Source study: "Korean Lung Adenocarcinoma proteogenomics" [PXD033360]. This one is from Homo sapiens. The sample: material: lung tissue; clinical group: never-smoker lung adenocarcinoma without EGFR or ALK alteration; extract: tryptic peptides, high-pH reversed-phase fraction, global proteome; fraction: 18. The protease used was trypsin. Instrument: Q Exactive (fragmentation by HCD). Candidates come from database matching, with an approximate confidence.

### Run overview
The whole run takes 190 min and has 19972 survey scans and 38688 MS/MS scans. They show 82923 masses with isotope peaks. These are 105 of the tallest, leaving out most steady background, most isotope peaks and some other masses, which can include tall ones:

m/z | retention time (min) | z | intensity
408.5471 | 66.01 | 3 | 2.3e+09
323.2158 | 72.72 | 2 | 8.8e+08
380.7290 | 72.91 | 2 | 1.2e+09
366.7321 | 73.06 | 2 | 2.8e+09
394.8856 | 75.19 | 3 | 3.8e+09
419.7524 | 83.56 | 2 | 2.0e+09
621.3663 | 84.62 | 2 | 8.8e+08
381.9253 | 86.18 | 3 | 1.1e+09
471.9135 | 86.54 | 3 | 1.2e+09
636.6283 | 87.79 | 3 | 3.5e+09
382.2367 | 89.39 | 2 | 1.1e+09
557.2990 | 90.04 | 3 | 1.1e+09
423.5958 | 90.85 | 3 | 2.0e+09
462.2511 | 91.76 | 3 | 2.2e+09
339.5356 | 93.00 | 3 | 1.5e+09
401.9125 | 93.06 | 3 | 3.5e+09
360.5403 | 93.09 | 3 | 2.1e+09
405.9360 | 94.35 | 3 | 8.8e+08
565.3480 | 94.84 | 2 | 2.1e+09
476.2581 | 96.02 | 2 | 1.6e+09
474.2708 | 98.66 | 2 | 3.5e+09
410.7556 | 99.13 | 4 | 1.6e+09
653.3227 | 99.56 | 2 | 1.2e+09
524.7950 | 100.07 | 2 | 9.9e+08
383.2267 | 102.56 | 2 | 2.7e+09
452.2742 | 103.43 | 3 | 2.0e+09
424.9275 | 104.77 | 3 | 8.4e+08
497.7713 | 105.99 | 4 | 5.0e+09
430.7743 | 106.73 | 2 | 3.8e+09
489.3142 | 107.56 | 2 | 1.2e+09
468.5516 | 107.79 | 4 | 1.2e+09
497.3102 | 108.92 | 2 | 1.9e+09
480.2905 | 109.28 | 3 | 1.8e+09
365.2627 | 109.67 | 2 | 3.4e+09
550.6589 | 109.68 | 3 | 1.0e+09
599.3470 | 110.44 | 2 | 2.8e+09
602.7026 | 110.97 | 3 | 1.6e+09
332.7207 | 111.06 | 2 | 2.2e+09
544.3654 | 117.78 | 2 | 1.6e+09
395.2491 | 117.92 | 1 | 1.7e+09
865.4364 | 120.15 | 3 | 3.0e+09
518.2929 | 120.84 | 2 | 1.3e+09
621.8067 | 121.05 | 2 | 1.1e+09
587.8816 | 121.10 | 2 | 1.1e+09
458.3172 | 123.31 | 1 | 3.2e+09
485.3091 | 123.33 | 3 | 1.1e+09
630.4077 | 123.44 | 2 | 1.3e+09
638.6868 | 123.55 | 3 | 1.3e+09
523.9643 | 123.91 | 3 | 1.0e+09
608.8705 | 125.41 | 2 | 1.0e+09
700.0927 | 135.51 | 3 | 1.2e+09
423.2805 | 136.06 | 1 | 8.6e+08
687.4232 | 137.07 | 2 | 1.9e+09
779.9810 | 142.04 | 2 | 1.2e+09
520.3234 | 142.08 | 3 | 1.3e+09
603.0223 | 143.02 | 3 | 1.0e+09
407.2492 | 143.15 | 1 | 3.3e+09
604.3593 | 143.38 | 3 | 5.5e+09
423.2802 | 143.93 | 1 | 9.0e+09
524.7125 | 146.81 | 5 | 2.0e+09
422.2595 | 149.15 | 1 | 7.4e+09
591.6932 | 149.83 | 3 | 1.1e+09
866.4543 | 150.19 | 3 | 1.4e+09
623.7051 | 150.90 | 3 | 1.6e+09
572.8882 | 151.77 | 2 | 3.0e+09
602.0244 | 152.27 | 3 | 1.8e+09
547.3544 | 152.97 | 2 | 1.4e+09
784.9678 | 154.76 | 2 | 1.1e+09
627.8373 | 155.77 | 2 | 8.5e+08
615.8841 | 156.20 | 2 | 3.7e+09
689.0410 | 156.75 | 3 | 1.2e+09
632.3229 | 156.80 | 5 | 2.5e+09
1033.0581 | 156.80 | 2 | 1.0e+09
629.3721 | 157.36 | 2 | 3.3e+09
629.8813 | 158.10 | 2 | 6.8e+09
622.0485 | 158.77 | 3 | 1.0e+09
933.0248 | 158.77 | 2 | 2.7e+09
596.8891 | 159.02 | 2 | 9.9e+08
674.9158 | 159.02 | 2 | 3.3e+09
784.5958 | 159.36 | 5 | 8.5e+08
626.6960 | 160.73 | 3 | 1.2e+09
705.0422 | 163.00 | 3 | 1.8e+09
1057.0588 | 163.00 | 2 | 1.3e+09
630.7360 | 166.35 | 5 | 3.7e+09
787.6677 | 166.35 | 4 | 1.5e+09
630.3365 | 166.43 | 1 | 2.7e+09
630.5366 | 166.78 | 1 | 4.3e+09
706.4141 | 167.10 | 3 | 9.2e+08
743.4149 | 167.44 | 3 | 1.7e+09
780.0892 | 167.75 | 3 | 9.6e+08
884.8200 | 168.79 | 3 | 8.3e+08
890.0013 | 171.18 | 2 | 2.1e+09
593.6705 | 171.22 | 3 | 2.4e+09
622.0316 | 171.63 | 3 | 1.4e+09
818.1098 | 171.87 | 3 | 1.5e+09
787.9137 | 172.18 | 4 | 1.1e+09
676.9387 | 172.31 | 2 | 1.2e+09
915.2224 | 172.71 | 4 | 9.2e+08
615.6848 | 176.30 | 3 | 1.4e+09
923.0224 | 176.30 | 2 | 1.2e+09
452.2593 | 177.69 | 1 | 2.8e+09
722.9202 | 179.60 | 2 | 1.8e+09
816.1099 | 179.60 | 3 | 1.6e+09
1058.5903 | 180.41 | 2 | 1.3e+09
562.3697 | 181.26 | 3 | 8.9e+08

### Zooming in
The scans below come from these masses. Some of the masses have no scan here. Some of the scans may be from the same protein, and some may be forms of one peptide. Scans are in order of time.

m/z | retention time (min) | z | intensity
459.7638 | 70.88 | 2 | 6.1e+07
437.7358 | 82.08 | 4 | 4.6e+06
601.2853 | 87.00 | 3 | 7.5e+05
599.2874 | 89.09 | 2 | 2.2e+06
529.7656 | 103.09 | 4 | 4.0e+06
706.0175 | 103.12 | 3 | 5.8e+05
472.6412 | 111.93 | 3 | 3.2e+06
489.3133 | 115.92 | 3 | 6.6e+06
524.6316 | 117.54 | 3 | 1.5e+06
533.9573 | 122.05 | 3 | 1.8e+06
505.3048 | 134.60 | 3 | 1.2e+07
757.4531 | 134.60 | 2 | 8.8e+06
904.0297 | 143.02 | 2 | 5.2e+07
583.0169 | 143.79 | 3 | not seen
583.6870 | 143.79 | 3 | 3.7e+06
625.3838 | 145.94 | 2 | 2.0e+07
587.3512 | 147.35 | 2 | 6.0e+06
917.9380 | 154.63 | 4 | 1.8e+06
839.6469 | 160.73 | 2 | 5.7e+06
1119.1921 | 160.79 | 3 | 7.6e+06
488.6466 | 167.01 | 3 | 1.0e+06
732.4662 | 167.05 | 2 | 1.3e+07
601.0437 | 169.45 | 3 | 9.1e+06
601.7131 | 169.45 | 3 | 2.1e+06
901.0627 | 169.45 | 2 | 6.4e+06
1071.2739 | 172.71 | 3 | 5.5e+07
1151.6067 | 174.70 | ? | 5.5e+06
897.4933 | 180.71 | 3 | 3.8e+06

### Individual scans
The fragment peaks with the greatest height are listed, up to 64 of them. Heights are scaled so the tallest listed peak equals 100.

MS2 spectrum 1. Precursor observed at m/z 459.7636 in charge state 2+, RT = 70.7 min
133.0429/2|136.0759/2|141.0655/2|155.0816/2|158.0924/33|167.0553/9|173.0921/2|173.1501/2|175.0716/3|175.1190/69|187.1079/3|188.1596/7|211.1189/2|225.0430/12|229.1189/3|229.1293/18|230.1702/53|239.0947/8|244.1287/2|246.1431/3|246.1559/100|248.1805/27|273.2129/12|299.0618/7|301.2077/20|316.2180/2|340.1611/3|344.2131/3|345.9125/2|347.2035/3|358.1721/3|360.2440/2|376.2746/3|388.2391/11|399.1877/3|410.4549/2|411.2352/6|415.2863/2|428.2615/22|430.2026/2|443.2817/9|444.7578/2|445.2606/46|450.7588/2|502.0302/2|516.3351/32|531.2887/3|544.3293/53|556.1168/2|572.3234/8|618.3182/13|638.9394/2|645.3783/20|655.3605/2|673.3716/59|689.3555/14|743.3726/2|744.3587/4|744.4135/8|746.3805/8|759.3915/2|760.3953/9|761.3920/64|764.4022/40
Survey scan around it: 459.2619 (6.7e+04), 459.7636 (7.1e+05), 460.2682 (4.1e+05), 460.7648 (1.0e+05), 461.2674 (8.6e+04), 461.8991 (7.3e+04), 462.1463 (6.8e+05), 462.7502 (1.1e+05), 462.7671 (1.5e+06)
Sequences that fit:
  [TMT6plex]-ASGVEAR	0.98
Source protein: Endoplasmic reticulum resident protein 29 (ERP29, P30040)
Marked peaks: 175.1190 y1, 246.1559 y2, 531.2887 y5, 618.3182 y6, 301.2077 b1, 388.2391 b2, 445.2606 b3, 544.3293 b4, 673.3716 b5, 744.4135 b6, 158.0924 y1-17, 229.1293 y2-17, 358.1721 y3-17, 655.3605 b5-18, 273.2129 a1, 360.2440 a2, 516.3351 a4, 645.3783 a5, 450.7588 p-18^2, 229.1189 VE internal, 244.1287 SGV internal, 230.1702 cleaved tag

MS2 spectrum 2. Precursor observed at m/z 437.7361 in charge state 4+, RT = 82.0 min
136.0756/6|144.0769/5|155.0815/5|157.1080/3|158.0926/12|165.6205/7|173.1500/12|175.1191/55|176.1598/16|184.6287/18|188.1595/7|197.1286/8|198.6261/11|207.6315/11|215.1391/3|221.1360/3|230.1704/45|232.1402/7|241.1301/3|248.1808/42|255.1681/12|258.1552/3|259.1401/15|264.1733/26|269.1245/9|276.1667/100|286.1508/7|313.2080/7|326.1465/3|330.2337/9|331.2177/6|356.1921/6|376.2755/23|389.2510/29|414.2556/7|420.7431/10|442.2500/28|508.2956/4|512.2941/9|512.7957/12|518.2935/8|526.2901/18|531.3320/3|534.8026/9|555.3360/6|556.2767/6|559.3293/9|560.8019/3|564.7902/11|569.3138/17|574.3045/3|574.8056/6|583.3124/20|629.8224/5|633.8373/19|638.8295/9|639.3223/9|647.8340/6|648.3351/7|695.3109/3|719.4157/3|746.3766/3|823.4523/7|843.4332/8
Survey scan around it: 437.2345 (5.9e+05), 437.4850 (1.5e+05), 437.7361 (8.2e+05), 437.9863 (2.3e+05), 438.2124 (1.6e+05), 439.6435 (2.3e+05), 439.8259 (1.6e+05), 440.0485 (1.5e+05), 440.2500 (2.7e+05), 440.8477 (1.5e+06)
Sequences that fit:
  [TMT6plex]-M[Oxidation]ELERPGGNEITR at M+1	0.85
Source protein: Fibrinogen alpha chain (FGA, P02671)
Marked peaks: 175.1191 y1, 276.1667 y2, 389.2510 y3, 518.2935 y4, 746.3766 y7, 843.4332 y8, 564.7902 y10^2, 157.1080 y1-18, 158.0926 y1-17, 258.1552 y2-18, 259.1401 y2-17, 556.2767 y10-17^2, 442.2500 b2-64, 555.3360 b3-64, 326.1465 PGGN internal, 230.1704 cleaved tag

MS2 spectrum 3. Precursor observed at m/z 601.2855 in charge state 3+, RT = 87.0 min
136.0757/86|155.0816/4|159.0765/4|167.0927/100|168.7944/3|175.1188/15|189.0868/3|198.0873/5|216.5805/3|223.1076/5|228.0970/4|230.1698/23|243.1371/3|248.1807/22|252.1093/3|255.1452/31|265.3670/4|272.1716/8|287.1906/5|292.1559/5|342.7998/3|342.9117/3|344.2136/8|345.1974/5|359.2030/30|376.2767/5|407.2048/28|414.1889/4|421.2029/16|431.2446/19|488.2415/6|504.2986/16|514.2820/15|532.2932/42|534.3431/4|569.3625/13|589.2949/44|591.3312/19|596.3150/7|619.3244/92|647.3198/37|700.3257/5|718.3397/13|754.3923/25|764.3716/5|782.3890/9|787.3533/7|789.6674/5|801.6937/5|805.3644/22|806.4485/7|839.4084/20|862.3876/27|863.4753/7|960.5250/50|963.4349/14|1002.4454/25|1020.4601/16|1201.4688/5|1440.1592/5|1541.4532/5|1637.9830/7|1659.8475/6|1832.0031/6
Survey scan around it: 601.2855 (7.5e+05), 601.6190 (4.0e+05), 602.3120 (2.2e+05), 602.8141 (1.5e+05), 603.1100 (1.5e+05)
Sequences that fit:
  [TMT6plex]-GGSTSYGTGSETESPR	0.99
Source protein: Fibrinogen alpha chain (FGA, P02671)
Marked peaks: 175.1188 y1, 272.1716 y2, 359.2030 y3, 488.2415 y4, 589.2949 y5, 718.3397 y6, 805.3644 y7, 862.3876 y8, 963.4349 y9, 1020.4601 y10, 287.1906 b1, 344.2136 b2, 431.2446 b3, 532.2932 b4, 619.3244 b5, 782.3890 b6, 839.4084 b7, 255.1452 y2-17, 700.3257 y6-18, 787.3533 y7-18, 1002.4454 y10-18, 514.2820 b4-18, 764.3716 b6-18, 504.2986 a4, 591.3312 a5, 754.3923 a6, 159.0765 GT internal, 189.0868 ST internal, 136.0757 imm(Y), 230.1698 cleaved tag

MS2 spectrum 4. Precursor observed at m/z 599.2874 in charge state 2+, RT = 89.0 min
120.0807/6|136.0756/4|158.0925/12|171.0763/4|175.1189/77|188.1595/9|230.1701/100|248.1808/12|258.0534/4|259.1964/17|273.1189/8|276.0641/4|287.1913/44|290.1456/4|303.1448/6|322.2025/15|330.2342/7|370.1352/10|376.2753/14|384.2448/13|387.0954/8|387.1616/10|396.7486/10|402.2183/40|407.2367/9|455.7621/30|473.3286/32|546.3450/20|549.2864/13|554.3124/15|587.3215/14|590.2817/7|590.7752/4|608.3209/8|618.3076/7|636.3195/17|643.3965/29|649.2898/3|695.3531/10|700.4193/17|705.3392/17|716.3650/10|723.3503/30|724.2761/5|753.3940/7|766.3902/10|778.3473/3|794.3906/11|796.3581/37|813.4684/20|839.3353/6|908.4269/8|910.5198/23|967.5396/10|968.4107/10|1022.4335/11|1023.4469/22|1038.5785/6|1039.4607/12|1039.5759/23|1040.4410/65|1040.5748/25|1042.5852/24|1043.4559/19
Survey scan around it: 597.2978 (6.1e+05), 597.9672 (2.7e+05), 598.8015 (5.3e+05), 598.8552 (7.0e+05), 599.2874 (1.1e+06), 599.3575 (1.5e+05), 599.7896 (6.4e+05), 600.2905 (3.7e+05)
Sequences that fit:
  [TMT6plex]-GDFSSANN[Deamidated]R	0.99
Source protein: Fibrinogen alpha chain (FGA, P02671)
Marked peaks: 175.1189 y1, 290.1456 y2, 649.2898 y6, 796.3581 y7, 287.1913 b1, 402.2183 b2, 549.2864 b3, 636.3195 b4, 723.3503 b5, 794.3906 b6, 908.4269 b7, 158.0925 y1-17, 273.1189 y2-17, 387.1616 y3-17, 778.3473 y7-18, 618.3076 b4-18, 705.3392 b5-18, 259.1964 a1, 608.3209 a4, 695.3531 a5, 766.3902 a6, 590.2817 p-18^2, 590.7752 p-17^2, 120.0807 imm(F), 230.1701 cleaved tag

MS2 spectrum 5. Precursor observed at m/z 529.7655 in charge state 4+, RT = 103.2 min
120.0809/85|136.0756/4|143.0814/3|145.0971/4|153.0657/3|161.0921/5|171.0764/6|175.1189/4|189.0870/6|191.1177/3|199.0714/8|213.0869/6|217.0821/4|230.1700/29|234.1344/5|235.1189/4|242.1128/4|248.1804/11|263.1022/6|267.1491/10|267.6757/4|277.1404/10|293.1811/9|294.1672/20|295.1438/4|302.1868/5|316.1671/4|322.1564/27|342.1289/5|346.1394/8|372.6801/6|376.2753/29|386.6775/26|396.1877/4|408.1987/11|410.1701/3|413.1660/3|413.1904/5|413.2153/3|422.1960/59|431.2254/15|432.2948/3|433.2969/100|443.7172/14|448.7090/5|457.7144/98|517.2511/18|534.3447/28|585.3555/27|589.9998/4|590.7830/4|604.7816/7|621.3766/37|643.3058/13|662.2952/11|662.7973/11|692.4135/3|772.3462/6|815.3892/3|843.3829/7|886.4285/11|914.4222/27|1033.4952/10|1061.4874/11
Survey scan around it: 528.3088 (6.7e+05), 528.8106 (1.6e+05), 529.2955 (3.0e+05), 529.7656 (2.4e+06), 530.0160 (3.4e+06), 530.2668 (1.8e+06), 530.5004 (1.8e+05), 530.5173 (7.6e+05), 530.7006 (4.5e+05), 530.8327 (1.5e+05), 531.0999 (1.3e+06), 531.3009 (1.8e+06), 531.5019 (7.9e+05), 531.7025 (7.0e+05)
Sequences that fit:
  HRHPDEAAFFDTASTGK[TMT6plex]	0.99
Source protein: Fibrinogen alpha chain (FGA, P02671)
Marked peaks: 376.2753 y1, 433.2969 y2, 534.3447 y3, 267.6757 y3^2, 621.3766 y4, 692.4135 y5, 294.1672 b2, 431.2254 b3, 643.3058 b5, 322.1564 b5^2, 772.3462 b6, 386.6775 b6^2, 843.3829 b7, 422.1960 b7^2, 914.4222 b8, 457.7144 b8^2, 1061.4874 b9, 604.7816 b10^2, 662.2952 b11^2, 302.1868 y4-18^2, 277.1404 b2-17, 413.2153 b3-18, 413.1904 b7-18^2, 448.7090 b8-18^2, 815.3892 a7, 886.4285 a8, 1033.4952 a9, 143.0814 AA internal, 161.0921 ST-28 internal, 171.0764 ST-18 internal, 189.0870 ST internal, 199.0714 DT-18 internal, 213.0869 PD internal, 217.0821 DT internal, 235.1189 HP internal, 263.1022 FD internal, 267.1491 FF-28 internal, 295.1438 FF internal, 342.1289 PDE internal, 410.1701 FFD internal, 413.1660 PDEA internal, 120.0809 imm(F), 230.1700 cleaved tag, 662.7973 b11^2 M+1

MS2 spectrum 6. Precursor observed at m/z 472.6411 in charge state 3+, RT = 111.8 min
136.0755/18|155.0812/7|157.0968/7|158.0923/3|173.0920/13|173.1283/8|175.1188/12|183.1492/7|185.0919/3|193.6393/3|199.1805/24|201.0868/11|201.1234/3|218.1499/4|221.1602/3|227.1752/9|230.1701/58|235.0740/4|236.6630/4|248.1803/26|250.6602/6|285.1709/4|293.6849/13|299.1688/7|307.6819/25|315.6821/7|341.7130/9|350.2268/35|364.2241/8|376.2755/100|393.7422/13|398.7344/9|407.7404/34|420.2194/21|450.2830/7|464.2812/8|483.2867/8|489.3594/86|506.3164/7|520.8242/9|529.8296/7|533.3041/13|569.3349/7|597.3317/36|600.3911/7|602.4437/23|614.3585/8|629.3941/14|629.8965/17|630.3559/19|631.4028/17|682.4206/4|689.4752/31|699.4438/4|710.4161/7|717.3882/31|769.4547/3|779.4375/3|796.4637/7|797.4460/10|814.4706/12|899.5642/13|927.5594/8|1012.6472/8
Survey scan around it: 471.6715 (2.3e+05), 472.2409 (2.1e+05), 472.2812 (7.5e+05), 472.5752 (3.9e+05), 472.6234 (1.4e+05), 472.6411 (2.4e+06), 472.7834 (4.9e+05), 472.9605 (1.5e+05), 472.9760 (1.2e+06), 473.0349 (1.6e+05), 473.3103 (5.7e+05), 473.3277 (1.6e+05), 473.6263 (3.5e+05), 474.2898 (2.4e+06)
Sequences that fit:
  [TMT6plex]-RNNISILK[TMT6plex]	0.99
Source protein: Metastasis-associated in colon cancer protein 1 (MACC1, Q6ZN28)
Marked peaks: 376.2755 y1, 489.3594 y2, 602.4437 y3, 689.4752 y4, 193.6393 b1^2, 250.6602 b2^2, 614.3585 b3, 307.6819 b3^2, 364.2241 b4^2, 814.4706 b5, 407.7404 b5^2, 927.5594 b6, 464.2812 b6^2, 520.8242 b7^2, 483.2867 b2-17, 597.3317 b3-17, 299.1688 b3-17^2, 710.4161 b4-17, 796.4637 b5-18, 797.4460 b5-17, 398.7344 b5-18^2, 899.5642 a6, 173.1283 IS-28 internal, 199.1805 IL-28 internal, 201.1234 IS internal, 227.1752 IL internal, 230.1701 cleaved tag

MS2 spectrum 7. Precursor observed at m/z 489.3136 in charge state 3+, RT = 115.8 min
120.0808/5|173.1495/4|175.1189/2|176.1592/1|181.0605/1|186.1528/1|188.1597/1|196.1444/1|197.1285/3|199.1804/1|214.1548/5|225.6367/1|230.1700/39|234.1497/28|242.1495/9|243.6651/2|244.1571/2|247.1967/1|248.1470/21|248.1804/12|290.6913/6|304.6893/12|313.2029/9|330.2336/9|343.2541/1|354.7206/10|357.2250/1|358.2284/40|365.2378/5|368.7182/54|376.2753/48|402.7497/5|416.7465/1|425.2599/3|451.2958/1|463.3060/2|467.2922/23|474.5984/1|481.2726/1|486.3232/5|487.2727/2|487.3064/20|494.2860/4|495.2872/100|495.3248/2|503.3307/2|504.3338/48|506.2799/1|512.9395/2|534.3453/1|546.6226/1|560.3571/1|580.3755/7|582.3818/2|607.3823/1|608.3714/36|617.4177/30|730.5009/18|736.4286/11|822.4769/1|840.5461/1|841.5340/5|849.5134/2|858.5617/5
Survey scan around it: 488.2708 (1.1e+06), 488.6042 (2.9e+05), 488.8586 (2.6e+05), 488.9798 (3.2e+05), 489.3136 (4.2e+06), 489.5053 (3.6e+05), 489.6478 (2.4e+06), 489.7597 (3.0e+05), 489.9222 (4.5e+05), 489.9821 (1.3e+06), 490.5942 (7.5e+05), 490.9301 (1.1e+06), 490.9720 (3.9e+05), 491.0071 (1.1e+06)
Sequences that fit:
  [TMT6plex]-QHIQLLQK[TMT6plex]	0.99
Source protein: Fibrinogen alpha chain (FGA, P02671)
Marked peaks: 376.2753 y1, 504.3338 y2, 617.4177 y3, 730.5009 y4, 858.5617 y5, 486.3232 y6^2, 358.2284 b1, 495.2872 b2, 248.1470 b2^2, 608.3714 b3, 304.6893 b3^2, 736.4286 b4, 368.7182 b4^2, 849.5134 b5, 425.2599 b5^2, 487.3064 y2-17, 244.1571 y2-17^2, 841.5340 y5-17, 416.7465 b5-17^2, 330.2336 a1, 467.2922 a2, 580.3755 a3, 214.1548 IQ-28 internal, 242.1495 IQ internal, 230.1700 cleaved tag

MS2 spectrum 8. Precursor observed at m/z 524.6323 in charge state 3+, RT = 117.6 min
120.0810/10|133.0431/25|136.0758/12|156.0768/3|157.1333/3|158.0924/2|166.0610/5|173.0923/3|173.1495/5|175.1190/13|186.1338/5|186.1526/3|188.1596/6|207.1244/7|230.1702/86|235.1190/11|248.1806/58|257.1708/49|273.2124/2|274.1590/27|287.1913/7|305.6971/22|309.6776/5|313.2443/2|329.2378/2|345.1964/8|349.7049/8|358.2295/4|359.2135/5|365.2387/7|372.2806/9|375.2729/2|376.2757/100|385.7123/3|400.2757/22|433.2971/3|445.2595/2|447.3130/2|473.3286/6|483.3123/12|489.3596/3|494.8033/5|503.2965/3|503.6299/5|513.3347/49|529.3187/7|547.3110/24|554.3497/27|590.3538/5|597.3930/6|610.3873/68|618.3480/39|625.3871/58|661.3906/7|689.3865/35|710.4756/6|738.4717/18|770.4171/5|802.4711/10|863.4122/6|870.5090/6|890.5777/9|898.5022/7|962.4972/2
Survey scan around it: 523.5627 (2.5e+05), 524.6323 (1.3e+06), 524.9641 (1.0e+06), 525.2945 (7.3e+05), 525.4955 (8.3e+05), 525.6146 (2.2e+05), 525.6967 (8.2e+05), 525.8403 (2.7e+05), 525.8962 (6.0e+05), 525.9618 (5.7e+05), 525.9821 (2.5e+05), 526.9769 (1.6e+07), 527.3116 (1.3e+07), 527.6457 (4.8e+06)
Sequences that fit:
  [TMT6plex]-GLM[Oxidation]AALC[Carbamidomethyl]PHK[TMT6plex]	0.99
Source protein: Monocyte differentiation antigen CD14 (CD14, P08571)
Marked peaks: 376.2757 y1, 513.3347 y2, 257.1708 y2^2, 610.3873 y3, 305.6971 y3^2, 770.4171 y4, 385.7123 y4^2, 287.1913 b1, 400.2757 b2, 547.3110 b3, 618.3480 b4, 689.3865 b5, 802.4711 b6, 962.4972 b7, 483.3123 b3-64, 554.3497 b4-64, 625.3871 b5-64, 738.4717 b6-64, 898.5022 b7-64, 372.2806 a2, 590.3538 a4, 661.3906 a5, 503.2965 p-64^3, 207.1244 PH-28 internal, 235.1190 PH internal, 133.0431 imm(C(cam)), 230.1702 cleaved tag, 503.6299 p-64^3 M+1

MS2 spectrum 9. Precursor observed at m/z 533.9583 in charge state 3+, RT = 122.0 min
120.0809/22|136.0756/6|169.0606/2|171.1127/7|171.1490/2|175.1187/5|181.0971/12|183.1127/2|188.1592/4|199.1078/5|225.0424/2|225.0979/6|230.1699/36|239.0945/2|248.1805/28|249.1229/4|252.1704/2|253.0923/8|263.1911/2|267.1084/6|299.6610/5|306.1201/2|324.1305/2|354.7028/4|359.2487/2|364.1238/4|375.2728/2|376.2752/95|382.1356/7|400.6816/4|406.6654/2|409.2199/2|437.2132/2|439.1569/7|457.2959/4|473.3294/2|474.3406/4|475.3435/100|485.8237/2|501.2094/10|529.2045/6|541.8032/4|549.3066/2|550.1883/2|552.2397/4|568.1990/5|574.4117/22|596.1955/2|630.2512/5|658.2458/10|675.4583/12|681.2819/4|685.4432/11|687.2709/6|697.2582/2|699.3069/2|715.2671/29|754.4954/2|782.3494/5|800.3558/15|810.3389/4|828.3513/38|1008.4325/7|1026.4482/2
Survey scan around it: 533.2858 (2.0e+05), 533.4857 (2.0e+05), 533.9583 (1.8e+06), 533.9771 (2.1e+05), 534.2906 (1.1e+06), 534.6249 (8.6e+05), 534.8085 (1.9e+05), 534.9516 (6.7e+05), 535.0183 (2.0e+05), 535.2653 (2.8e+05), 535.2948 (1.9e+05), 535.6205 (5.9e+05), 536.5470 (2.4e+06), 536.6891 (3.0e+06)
Sequences that fit:
  FEDHEGLPTVVK[TMT6plex]	0.99
Source protein: Cysteine--tRNA ligase, cytoplasmic (CARS1, P49589)
Marked peaks: 376.2752 y1, 475.3435 y2, 574.4117 y3, 675.4583 y4, 529.2045 b4, 658.2458 b5, 715.2671 b6, 828.3513 b7, 1026.4482 b9, 359.2487 y1-17, 754.4954 y5-18, 697.2582 b6-18, 810.3389 b7-18, 1008.4325 b9-18, 249.1229 a2, 501.2094 a4, 630.2512 a5, 687.2709 a6, 800.3558 a7, 171.1127 GL internal, 181.0971 PT-18 internal, 199.1078 PT internal, 225.0979 DH-28 internal, 253.0923 DH internal, 267.1084 HE internal, 306.1201 HEG-18 internal, 324.1305 HEG internal, 364.1238 EDH-18 internal, 382.1356 EDH internal, 437.2132 HEGL internal, 439.1569 DHEG internal, 120.0809 imm(F), 230.1699 cleaved tag

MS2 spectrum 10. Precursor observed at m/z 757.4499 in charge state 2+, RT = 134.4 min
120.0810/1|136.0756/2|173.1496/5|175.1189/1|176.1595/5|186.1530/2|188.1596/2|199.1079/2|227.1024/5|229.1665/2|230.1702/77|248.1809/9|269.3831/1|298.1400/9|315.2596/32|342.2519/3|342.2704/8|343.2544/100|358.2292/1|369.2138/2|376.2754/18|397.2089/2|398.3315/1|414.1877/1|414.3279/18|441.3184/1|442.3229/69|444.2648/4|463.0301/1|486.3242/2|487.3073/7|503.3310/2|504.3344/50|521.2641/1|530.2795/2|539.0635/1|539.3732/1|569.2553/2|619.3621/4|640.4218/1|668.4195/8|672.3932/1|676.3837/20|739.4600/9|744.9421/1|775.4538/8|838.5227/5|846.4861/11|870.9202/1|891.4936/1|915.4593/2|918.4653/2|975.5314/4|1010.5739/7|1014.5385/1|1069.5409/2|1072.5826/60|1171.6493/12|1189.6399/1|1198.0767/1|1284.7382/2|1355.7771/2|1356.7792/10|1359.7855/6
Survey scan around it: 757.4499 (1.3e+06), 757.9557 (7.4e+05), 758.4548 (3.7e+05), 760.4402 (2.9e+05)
Sequences that fit:
  [TMT6plex]-LVPEAVGDQK[TMT6plex]	0.99
Source protein: Cysteine--tRNA ligase, cytoplasmic (CARS1, P49589)
Marked peaks: 376.2754 y1, 504.3344 y2, 619.3621 y3, 676.3837 y4, 775.4538 y5, 846.4861 y6, 975.5314 y7, 1072.5826 y8, 1171.6493 y9, 343.2544 b1, 442.3229 b2, 539.3732 b3, 668.4195 b4, 739.4600 b5, 838.5227 b6, 1010.5739 b8, 486.3242 y2-18, 487.3073 y2-17, 315.2596 a1, 414.3279 a2, 640.4218 a4, 199.1079 PE-28 internal, 227.1024 PE internal, 298.1400 PEA internal, 397.2089 VPEA internal, 569.2553 PEAVGD internal, 230.1702 cleaved tag

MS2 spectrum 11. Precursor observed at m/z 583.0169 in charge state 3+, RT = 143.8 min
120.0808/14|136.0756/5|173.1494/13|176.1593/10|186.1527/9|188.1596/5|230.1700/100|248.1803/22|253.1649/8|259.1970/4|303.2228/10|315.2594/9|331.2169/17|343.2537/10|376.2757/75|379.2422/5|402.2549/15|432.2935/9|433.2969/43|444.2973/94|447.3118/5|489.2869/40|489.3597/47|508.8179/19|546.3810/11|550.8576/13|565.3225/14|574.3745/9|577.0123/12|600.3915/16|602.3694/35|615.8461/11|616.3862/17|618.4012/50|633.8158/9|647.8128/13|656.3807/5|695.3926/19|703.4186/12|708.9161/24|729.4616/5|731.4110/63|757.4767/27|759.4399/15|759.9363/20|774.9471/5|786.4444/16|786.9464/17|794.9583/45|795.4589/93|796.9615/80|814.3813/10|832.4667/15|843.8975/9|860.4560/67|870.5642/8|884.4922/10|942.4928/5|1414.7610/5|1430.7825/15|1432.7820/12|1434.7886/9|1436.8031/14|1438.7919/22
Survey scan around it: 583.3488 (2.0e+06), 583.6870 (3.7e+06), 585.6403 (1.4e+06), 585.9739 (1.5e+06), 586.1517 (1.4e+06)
Sequences that fit:
  [TMT6plex]-TASLEELRELK[TMT6plex]	0.99
Source protein: 1-phosphatidylinositol 4,5-bisphosphate phosphodiesterase beta-2 (PLCB2, Q00722)
Marked peaks: 376.2757 y1, 489.3597 y2, 618.4012 y3, 444.2973 y5^2, 508.8179 y6^2, 708.9161 y10^2, 331.2169 b1, 402.2549 b2, 489.2869 b3, 602.3694 b4, 731.4110 b5, 860.4560 b6, 565.3225 b8^2, 600.3915 y3-18, 757.4767 y4-17, 379.2422 y4-17^2, 870.5642 y5-17, 303.2228 a1, 574.3745 a4, 703.4186 a5, 832.4667 a6, 577.0123 p-18^3, 230.1700 cleaved tag

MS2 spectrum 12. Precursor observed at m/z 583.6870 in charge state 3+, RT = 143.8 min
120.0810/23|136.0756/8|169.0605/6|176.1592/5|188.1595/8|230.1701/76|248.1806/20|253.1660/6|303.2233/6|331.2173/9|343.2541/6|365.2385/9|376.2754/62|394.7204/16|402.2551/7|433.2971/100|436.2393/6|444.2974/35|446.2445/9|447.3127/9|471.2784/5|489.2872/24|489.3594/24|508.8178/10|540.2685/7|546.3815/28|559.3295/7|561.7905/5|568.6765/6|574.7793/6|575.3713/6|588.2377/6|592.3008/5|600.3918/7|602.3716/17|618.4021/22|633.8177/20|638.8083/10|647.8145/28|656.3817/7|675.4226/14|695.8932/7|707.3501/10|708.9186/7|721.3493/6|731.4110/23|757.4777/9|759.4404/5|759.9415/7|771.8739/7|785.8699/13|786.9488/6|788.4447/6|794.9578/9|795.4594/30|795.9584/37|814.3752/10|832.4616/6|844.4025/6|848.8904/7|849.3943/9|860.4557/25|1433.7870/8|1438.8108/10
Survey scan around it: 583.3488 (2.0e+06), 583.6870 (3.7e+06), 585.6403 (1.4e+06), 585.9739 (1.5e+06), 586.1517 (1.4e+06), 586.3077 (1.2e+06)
Sequences that fit:
  [TMT6plex]-TASLEELRELK[TMT6plex] at M+2	0.99
Source protein: 1-phosphatidylinositol 4,5-bisphosphate phosphodiesterase beta-2 (PLCB2, Q00722)
Marked peaks: 376.2754 y1, 489.3594 y2, 618.4021 y3, 444.2974 y5^2, 508.8178 y6^2, 708.9186 y10^2, 331.2173 b1, 402.2551 b2, 489.2872 b3, 602.3716 b4, 731.4110 b5, 860.4557 b6, 600.3918 y3-18, 757.4777 y4-17, 471.2784 b3-18, 303.2233 a1, 832.4616 a6, 230.1701 cleaved tag

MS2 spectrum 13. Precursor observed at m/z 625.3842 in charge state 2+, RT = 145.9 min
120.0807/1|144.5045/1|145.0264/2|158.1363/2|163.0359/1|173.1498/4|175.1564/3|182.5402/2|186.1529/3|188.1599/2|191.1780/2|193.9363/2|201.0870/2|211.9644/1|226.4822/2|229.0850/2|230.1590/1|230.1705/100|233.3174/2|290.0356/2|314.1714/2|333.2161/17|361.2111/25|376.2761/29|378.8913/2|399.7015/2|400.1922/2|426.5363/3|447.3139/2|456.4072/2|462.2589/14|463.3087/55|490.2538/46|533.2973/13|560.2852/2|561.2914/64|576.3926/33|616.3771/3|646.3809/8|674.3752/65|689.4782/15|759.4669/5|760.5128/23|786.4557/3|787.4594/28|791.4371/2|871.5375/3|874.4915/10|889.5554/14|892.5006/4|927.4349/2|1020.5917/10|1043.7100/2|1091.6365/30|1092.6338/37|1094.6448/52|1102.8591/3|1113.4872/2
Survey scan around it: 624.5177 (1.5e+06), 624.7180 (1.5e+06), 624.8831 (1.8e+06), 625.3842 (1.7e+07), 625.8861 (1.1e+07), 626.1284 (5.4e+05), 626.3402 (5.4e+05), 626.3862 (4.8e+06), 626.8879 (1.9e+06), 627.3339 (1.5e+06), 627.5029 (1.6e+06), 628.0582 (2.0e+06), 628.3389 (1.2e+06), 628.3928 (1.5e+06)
Sequences that fit:
  [TMT6plex]-MEALISK[TMT6plex]	0.99
Source protein: Laminin subunit gamma-2 (LAMC2, Q13753)
Marked peaks: 376.2761 y1, 463.3087 y2, 576.3926 y3, 689.4782 y4, 760.5128 y5, 889.5554 y6, 361.2111 b1, 490.2538 b2, 561.2914 b3, 674.3752 b4, 787.4594 b5, 874.4915 b6, 871.5375 y6-18, 333.2161 a1, 462.2589 a2, 533.2973 a3, 646.3809 a4, 759.4669 a5, 616.3771 p-18^2, 201.0870 EA internal, 314.1714 EAL internal, 230.1705 cleaved tag

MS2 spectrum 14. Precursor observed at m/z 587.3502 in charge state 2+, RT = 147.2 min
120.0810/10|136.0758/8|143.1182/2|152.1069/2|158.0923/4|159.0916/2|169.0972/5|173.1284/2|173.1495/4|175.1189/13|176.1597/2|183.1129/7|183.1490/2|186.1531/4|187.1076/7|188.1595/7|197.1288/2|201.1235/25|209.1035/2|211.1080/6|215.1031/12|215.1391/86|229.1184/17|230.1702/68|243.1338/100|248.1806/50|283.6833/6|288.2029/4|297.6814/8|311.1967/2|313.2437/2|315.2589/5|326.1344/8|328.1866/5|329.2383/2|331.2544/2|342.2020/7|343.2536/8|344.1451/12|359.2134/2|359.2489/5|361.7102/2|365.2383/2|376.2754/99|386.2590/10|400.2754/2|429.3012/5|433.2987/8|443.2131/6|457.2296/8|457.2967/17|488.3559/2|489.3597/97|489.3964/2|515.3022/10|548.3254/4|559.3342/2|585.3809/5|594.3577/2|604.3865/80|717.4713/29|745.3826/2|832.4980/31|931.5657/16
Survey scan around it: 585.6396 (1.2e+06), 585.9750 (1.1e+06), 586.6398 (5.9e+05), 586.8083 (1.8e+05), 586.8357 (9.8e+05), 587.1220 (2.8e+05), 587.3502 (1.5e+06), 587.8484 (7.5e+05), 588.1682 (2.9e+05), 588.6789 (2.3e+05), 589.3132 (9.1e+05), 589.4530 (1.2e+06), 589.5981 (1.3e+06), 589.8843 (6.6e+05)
Sequences that fit:
  LEVDIDIK[TMT6plex]	0.99
Source protein: Fibrinogen alpha chain (FGA, P02671)
Marked peaks: 376.2754 y1, 489.3597 y2, 604.3865 y3, 717.4713 y4, 832.4980 y5, 931.5657 y6, 243.1338 b2, 342.2020 b3, 457.2296 b4, 359.2489 y1-17, 215.1391 a2, 187.1076 VD-28 internal, 201.1235 EV-28 internal, 211.1080 EV-18 internal, 215.1031 VD internal, 229.1184 EV internal, 326.1344 EVD-18 internal, 328.1866 VDI internal, 344.1451 EVD internal, 443.2131 VDID internal, 230.1702 cleaved tag

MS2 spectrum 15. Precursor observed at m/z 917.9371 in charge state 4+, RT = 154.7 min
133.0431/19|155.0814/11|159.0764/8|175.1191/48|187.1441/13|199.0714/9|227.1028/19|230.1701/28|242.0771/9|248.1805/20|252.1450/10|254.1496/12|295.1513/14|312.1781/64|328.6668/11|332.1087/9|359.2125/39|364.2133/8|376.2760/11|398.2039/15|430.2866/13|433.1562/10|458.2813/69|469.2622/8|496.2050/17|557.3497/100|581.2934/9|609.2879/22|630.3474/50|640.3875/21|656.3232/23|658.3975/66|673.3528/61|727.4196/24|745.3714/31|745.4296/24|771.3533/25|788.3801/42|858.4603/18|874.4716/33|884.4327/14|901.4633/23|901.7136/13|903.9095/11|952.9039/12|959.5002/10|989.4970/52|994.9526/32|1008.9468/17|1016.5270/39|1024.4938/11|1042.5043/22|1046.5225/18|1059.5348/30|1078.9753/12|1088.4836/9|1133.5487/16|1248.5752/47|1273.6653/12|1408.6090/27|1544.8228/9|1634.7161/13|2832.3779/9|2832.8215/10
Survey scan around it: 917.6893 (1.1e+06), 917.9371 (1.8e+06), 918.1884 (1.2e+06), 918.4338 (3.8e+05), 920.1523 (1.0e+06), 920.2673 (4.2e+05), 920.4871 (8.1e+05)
Sequences that fit:
  [TMT6plex]-EVVTSEDGSDC[Carbamidomethyl]PEAM[Oxidation]DLGTLSGIGTLDGFRHR at M+2	0.75
  [TMT6plex]-EVVTSEDGSDC[Carbamidomethyl]P[Oxidation]EAMDLGTLSGIGTLDGFRHR at M+2	0.15
Same sequence; the site is what is uncertain.
Source protein: Fibrinogen alpha chain (FGA, P02671)
Marked peaks (best match): 175.1191 y1, 312.1781 y2, 359.2125 b1, 458.2813 b2, 557.3497 b3, 658.3975 b4, 745.4296 b5, 874.4716 b6, 989.4970 b7, 1046.5225 b8, 1133.5487 b9, 1248.5752 b10, 1408.6090 b11, 1634.7161 b13, 295.1513 y2-17, 640.3875 b4-18, 727.4196 b5-18, 430.2866 a2, 159.0764 GT internal, 227.1028 PE internal, 332.1087 SED internal, 433.1562 TSED internal, 133.0431 imm(C(cam)), 230.1701 cleaved tag

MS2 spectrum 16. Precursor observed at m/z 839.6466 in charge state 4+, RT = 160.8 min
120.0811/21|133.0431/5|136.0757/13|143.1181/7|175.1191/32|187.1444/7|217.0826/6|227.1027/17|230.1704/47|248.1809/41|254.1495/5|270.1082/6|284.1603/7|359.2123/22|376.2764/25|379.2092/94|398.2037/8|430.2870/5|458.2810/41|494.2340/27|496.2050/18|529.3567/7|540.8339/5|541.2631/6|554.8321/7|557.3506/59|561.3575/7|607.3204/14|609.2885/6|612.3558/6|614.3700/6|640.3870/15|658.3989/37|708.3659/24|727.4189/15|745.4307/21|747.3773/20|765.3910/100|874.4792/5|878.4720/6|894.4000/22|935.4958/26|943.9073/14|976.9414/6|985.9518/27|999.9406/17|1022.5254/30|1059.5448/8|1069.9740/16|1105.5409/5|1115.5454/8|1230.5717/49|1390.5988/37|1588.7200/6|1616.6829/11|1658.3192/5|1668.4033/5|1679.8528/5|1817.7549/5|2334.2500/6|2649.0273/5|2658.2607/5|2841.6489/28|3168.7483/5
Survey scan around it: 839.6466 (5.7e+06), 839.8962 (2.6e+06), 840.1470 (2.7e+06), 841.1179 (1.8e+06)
Sequences that fit:
  [TMT6plex]-EVVTSED[Dehydrated]GSDC[Carbamidomethyl]PEAM[Oxidation]DLGTLSGIGTLDGFR	0.30
  [TMT6plex]-EVVTSEDGSD[Dehydrated]C[Carbamidomethyl]PEAM[Oxidation]DLGTLSGIGTLDGFR	0.25
  [TMT6plex]-EVVTSEDGS[Dehydrated]DC[Carbamidomethyl]PEAM[Oxidation]DLGTLSGIGTLDGFR	0.20
Same sequence; the site is what is uncertain.
Source protein: Fibrinogen alpha chain (FGA, P02671), if the peptide is right
Marked peaks (best match): 175.1191 y1, 379.2092 y3, 494.2340 y4, 607.3204 y5, 708.3659 y6, 765.3910 y7, 878.4720 y8, 935.4958 y9, 1022.5254 y10, 359.2123 b1, 458.2810 b2, 557.3506 b3, 658.3989 b4, 745.4307 b5, 874.4792 b6, 1115.5454 b9, 1230.5717 b10, 1390.5988 b11, 1616.6829 b13, 747.3773 y7-18, 640.3870 b4-18, 727.4189 b5-18, 430.2870 a2, 529.3567 a3, 217.0826 SE internal, 227.1027 PE internal, 120.0811 imm(F), 133.0431 imm(C(cam)), 230.1704 cleaved tag

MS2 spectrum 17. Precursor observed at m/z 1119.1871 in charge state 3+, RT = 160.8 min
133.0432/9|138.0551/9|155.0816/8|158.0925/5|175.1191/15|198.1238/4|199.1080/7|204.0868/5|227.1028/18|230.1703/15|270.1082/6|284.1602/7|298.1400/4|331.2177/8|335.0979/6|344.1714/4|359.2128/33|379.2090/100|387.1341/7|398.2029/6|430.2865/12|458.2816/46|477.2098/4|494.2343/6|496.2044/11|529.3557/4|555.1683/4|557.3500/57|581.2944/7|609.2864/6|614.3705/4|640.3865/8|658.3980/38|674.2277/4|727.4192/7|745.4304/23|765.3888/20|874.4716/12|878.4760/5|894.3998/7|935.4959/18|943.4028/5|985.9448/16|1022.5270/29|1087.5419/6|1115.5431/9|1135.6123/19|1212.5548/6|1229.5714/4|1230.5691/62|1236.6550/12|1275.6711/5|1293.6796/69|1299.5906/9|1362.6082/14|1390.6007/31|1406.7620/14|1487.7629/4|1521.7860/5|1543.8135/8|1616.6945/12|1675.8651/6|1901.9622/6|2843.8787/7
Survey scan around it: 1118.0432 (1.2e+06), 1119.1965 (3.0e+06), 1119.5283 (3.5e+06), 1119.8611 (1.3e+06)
Sequences that fit:
  [TMT6plex]-EVVTSED[Dehydrated]GSDC[Carbamidomethyl]PEAM[Oxidation]DLGTLSGIGTLDGFR	0.35
  [TMT6plex]-EVVTSEDGS[Dehydrated]DC[Carbamidomethyl]PEAM[Oxidation]DLGTLSGIGTLDGFR	0.25
  [TMT6plex]-EVVTSEDGSD[Dehydrated]C[Carbamidomethyl]PEAM[Oxidation]DLGTLSGIGTLDGFR	0.25
Same sequence; the site is what is uncertain.
Source protein: Fibrinogen alpha chain (FGA, P02671)
Marked peaks (best match): 175.1191 y1, 379.2090 y3, 494.2343 y4, 765.3888 y7, 878.4760 y8, 935.4959 y9, 1022.5270 y10, 1135.6123 y11, 1236.6550 y12, 1293.6796 y13, 1406.7620 y14, 1521.7860 y15, 359.2128 b1, 458.2816 b2, 557.3500 b3, 658.3980 b4, 745.4304 b5, 874.4716 b6, 1115.5431 b9, 1230.5691 b10, 1390.6007 b11, 1616.6945 b13, 158.0925 y1-17, 477.2098 y4-17, 1275.6711 y13-18, 1675.8651 y17-64, 1901.9622 y19-64, 640.3865 b4-18, 727.4192 b5-18, 1212.5548 b10-18, 331.2177 a1, 430.2865 a2, 529.3557 a3, 1087.5419 a9, 1362.6082 a11, 199.1080 PE-28 internal, 227.1028 PE internal, 298.1400 PEA internal, 387.1341 C[Carbamidomethyl]PE internal, 133.0432 imm(C(cam)), 230.1703 cleaved tag

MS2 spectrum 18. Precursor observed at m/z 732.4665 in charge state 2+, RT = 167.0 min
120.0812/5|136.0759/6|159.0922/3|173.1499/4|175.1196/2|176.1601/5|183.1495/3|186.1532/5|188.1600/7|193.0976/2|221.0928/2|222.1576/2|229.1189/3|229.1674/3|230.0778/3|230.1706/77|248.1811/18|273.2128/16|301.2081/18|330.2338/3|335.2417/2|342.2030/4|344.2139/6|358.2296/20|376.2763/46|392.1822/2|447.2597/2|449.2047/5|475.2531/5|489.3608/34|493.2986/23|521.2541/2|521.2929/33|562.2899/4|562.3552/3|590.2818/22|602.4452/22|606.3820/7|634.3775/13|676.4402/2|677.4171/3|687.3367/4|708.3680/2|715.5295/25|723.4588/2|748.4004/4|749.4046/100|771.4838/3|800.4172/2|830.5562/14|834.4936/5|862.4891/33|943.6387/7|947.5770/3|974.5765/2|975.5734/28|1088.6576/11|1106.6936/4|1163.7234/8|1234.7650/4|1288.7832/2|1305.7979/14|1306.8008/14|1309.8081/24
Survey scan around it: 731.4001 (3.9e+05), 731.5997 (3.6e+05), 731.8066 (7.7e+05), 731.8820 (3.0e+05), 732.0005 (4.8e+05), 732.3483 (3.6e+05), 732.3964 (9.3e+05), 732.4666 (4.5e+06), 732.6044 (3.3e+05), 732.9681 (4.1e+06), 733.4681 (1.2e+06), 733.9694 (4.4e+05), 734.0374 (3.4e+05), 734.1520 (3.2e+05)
Sequences that fit:
  [TMT6plex]-QYVELLIK[TMT6plex]	0.99
Source protein: E3 ubiquitin-protein ligase RNF144A (RNF144A, P50876)
Marked peaks: 376.2763 y1, 489.3608 y2, 602.4452 y3, 715.5295 y4, 943.6387 y6, 358.2296 b1, 521.2929 b2, 749.4046 b4, 862.4891 b5, 975.5734 b6, 1088.6576 b7, 330.2338 a1, 493.2986 a2, 834.4936 a5, 947.5770 a6, 723.4588 p-18^2, 229.1189 VE internal, 342.2030 VEL internal, 392.1822 YVE internal, 136.0759 imm(Y), 230.1706 cleaved tag

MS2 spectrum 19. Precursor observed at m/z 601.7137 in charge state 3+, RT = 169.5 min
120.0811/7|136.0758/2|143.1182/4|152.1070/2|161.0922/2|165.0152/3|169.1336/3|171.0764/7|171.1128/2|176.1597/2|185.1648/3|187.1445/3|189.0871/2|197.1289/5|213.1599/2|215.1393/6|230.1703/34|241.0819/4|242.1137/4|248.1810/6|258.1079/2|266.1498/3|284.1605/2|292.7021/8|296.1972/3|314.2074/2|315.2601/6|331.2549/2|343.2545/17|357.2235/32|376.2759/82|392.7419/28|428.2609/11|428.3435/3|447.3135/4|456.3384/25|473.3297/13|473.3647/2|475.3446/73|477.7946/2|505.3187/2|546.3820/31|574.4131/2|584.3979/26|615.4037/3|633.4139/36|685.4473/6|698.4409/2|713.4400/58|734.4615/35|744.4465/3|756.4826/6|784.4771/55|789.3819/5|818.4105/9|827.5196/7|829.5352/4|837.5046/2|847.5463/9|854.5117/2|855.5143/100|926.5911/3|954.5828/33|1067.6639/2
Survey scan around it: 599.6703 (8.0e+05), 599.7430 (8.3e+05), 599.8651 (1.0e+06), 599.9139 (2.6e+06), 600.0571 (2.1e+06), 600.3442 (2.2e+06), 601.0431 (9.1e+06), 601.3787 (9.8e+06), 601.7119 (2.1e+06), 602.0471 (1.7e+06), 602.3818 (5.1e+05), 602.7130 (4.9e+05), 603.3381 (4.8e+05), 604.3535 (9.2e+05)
Sequences that fit:
  [TMT6plex]-LIQEAAVLTSAVK[TMT6plex] at M+2	0.99
Source protein: Metastasis-associated in colon cancer protein 1 (MACC1, Q6ZN28)
Marked peaks: 376.2759 y1, 475.3446 y2, 546.3820 y3, 633.4139 y4, 734.4615 y5, 847.5463 y6, 343.2545 b1, 456.3384 b2, 584.3979 b3, 713.4400 b4, 784.4771 b5, 855.5143 b6, 954.5828 b7, 1067.6639 b8, 615.4037 y4-18, 829.5352 y6-18, 837.5046 b6-18, 315.2601 a1, 428.3435 a2, 685.4473 a4, 756.4826 a5, 827.5196 a6, 926.5911 a7, 143.1182 AV-28 internal, 161.0922 TS-28 internal, 171.0764 TS-18 internal, 171.1128 AV internal, 185.1648 VL-28 internal, 187.1445 LT-28 internal, 189.0871 TS internal, 197.1289 LT-18 internal, 213.1599 VL internal, 215.1393 LT internal, 258.1079 QE internal, 296.1972 VLT-18 internal, 314.2074 VLT internal, 230.1703 cleaved tag

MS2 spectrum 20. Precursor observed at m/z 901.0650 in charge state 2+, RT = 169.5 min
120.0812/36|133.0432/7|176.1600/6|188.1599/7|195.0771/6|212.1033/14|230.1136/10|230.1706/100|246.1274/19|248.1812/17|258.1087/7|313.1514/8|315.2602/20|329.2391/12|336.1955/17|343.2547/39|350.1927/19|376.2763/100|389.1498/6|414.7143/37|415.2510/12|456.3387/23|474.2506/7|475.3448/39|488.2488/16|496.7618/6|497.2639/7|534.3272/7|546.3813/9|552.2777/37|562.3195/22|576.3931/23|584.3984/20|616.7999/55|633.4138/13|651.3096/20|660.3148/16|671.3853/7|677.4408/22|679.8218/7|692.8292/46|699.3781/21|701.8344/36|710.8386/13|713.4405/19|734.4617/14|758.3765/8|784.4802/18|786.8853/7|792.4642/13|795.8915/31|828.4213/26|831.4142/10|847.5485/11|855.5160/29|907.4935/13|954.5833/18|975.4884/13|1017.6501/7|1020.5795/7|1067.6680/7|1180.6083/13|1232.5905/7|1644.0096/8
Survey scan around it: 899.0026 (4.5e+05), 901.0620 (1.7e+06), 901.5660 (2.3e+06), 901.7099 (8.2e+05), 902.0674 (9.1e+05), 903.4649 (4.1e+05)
Sequences that fit:
  [TMT6plex]-LIQEAAVLTSAVK[TMT6plex]	0.99
Source protein: Metastasis-associated in colon cancer protein 1 (MACC1, Q6ZN28)
Marked peaks: 376.2763 y1, 475.3448 y2, 546.3813 y3, 633.4138 y4, 734.4617 y5, 847.5485 y6, 1017.6501 y8, 343.2547 b1, 456.3387 b2, 584.3984 b3, 713.4405 b4, 784.4802 b5, 855.5160 b6, 954.5833 b7, 1067.6680 b8, 315.2602 a1, 230.1706 cleaved tag

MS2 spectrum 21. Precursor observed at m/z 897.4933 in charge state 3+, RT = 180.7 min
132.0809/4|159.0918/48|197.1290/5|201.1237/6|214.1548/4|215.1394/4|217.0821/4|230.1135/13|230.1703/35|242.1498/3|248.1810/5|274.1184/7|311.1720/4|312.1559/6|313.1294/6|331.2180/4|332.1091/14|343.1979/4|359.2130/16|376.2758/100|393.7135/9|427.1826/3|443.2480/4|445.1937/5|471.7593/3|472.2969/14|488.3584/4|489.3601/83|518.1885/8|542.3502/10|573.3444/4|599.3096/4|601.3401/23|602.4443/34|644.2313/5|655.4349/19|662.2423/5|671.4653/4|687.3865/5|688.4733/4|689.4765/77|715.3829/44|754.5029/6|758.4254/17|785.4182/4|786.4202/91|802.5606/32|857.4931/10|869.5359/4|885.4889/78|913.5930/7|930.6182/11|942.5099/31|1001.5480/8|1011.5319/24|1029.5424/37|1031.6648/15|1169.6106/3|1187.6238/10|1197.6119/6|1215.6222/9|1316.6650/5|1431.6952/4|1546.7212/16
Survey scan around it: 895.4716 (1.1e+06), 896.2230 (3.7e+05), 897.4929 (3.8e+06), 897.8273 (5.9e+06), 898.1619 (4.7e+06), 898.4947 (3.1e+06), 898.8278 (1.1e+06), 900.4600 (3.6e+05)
Sequences that fit:
  [TMT6plex]-ELENAVGSWTDDLTQLSLLK[TMT6plex]	0.99
Source protein: Nesprin-1 (SYNE1, Q8NF91)
Marked peaks: 376.2758 y1, 489.3601 y2, 602.4443 y3, 689.4765 y4, 802.5606 y5, 930.6182 y6, 1031.6648 y7, 359.2130 b1, 472.2969 b2, 601.3401 b3, 715.3829 b4, 786.4202 b5, 885.4889 b6, 942.5099 b7, 1029.5424 b8, 1215.6222 b9, 1316.6650 b10, 1431.6952 b11, 1546.7212 b12, 671.4653 y4-18, 913.5930 y6-17, 1011.5319 b8-18, 1197.6119 b9-18, 331.2180 a1, 573.3444 a3, 687.3865 a4, 758.4254 a5, 857.4931 a6, 1001.5480 a8, 1187.6238 a9, 197.1290 LT-18 internal, 201.1237 LS internal, 214.1548 QL-28 internal, 215.1394 LT internal, 217.0821 TD internal, 230.1135 TQ internal, 242.1498 QL internal, 274.1184 SW internal, 332.1091 TDD internal, 343.1979 LTQ internal, 445.1937 TDDL internal, 518.1885 WTDD internal, 159.0918 imm(W), 230.1703 cleaved tag

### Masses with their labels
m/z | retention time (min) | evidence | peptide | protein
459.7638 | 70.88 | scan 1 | [TMT6plex]-ASGVEAR | ERP29
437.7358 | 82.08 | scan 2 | [TMT6plex]-M[Oxidation]ELERPGGNEITR at M+1 | FGA
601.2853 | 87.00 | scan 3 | [TMT6plex]-GGSTSYGTGSETESPR | FGA
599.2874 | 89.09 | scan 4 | [TMT6plex]-GDFSSANN[Deamidated]R | FGA
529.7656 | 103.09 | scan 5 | HRHPDEAAFFDTASTGK[TMT6plex] | FGA
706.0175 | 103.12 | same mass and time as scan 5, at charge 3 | HRHPDEAAFFDTASTGK[TMT6plex] | FGA
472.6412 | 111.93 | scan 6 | [TMT6plex]-RNNISILK[TMT6plex] | MACC1
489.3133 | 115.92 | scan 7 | [TMT6plex]-QHIQLLQK[TMT6plex] | FGA
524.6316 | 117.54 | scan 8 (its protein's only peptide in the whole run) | [TMT6plex]-GLM[Oxidation]AALC[Carbamidomethyl]PHK[TMT6plex] | CD14 (rests on one peptide)
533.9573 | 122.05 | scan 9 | FEDHEGLPTVVK[TMT6plex] | CARS1
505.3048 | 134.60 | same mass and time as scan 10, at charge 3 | [TMT6plex]-LVPEAVGDQK[TMT6plex] | CARS1
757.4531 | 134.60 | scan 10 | [TMT6plex]-LVPEAVGDQK[TMT6plex] | CARS1
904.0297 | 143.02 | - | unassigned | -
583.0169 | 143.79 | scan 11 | [TMT6plex]-TASLEELRELK[TMT6plex] | PLCB2
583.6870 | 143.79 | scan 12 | [TMT6plex]-TASLEELRELK[TMT6plex] at M+2 | PLCB2
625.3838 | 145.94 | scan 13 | [TMT6plex]-MEALISK[TMT6plex] | LAMC2
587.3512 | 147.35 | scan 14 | LEVDIDIK[TMT6plex] | FGA
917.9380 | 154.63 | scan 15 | [TMT6plex]-EVVTSEDGSDC[Carbamidomethyl]PEAM[Oxidation]DLGTLSGIGTLDGFRHR at M+2 (site uncertain) | FGA
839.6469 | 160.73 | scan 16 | [TMT6plex]-EVVTSED[Dehydrated]GSDC[Carbamidomethyl]PEAM[Oxidation]DLGTLSGIGTLDGFR (only a guess) | FGA, if the peptide is right
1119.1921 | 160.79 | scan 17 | [TMT6plex]-EVVTSED[Dehydrated]GSDC[Carbamidomethyl]PEAM[Oxidation]DLGTLSGIGTLDGFR (site uncertain) | FGA
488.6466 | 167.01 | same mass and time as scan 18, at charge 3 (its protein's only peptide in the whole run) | [TMT6plex]-QYVELLIK[TMT6plex] | RNF144A (rests on one peptide)
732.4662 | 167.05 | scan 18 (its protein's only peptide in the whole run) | [TMT6plex]-QYVELLIK[TMT6plex] | RNF144A (rests on one peptide)
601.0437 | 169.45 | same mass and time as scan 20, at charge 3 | [TMT6plex]-LIQEAAVLTSAVK[TMT6plex] | MACC1
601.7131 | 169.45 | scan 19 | [TMT6plex]-LIQEAAVLTSAVK[TMT6plex] at M+2 | MACC1
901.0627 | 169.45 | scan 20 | [TMT6plex]-LIQEAAVLTSAVK[TMT6plex] | MACC1
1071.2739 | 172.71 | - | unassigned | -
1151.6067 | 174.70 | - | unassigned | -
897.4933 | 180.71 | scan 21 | [TMT6plex]-ELENAVGSWTDDLTQLSLLK[TMT6plex] | SYNE1

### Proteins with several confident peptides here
- Scans 2, 3, 4, 5, 7, 14, 15 and 17: 8 peptides of Fibrinogen alpha chain (FGA, P02671). These scans cover residues 115-123, 150-157, 169-176, 259-287 and 481-527 of its 866 residues. Scan 16 may belong here too.
- Scans 6, 19 and 20: 2 peptides of Metastasis-associated in colon cancer protein 1 (MACC1, Q6ZN28). These scans cover residues 90-97 and 733-745 of its 852 residues.
- Scans 9 and 10: 2 peptides of Cysteine--tRNA ligase, cytoplasmic (CARS1, P49589). These scans cover residues 286-295 and 629-640 of its 748 residues.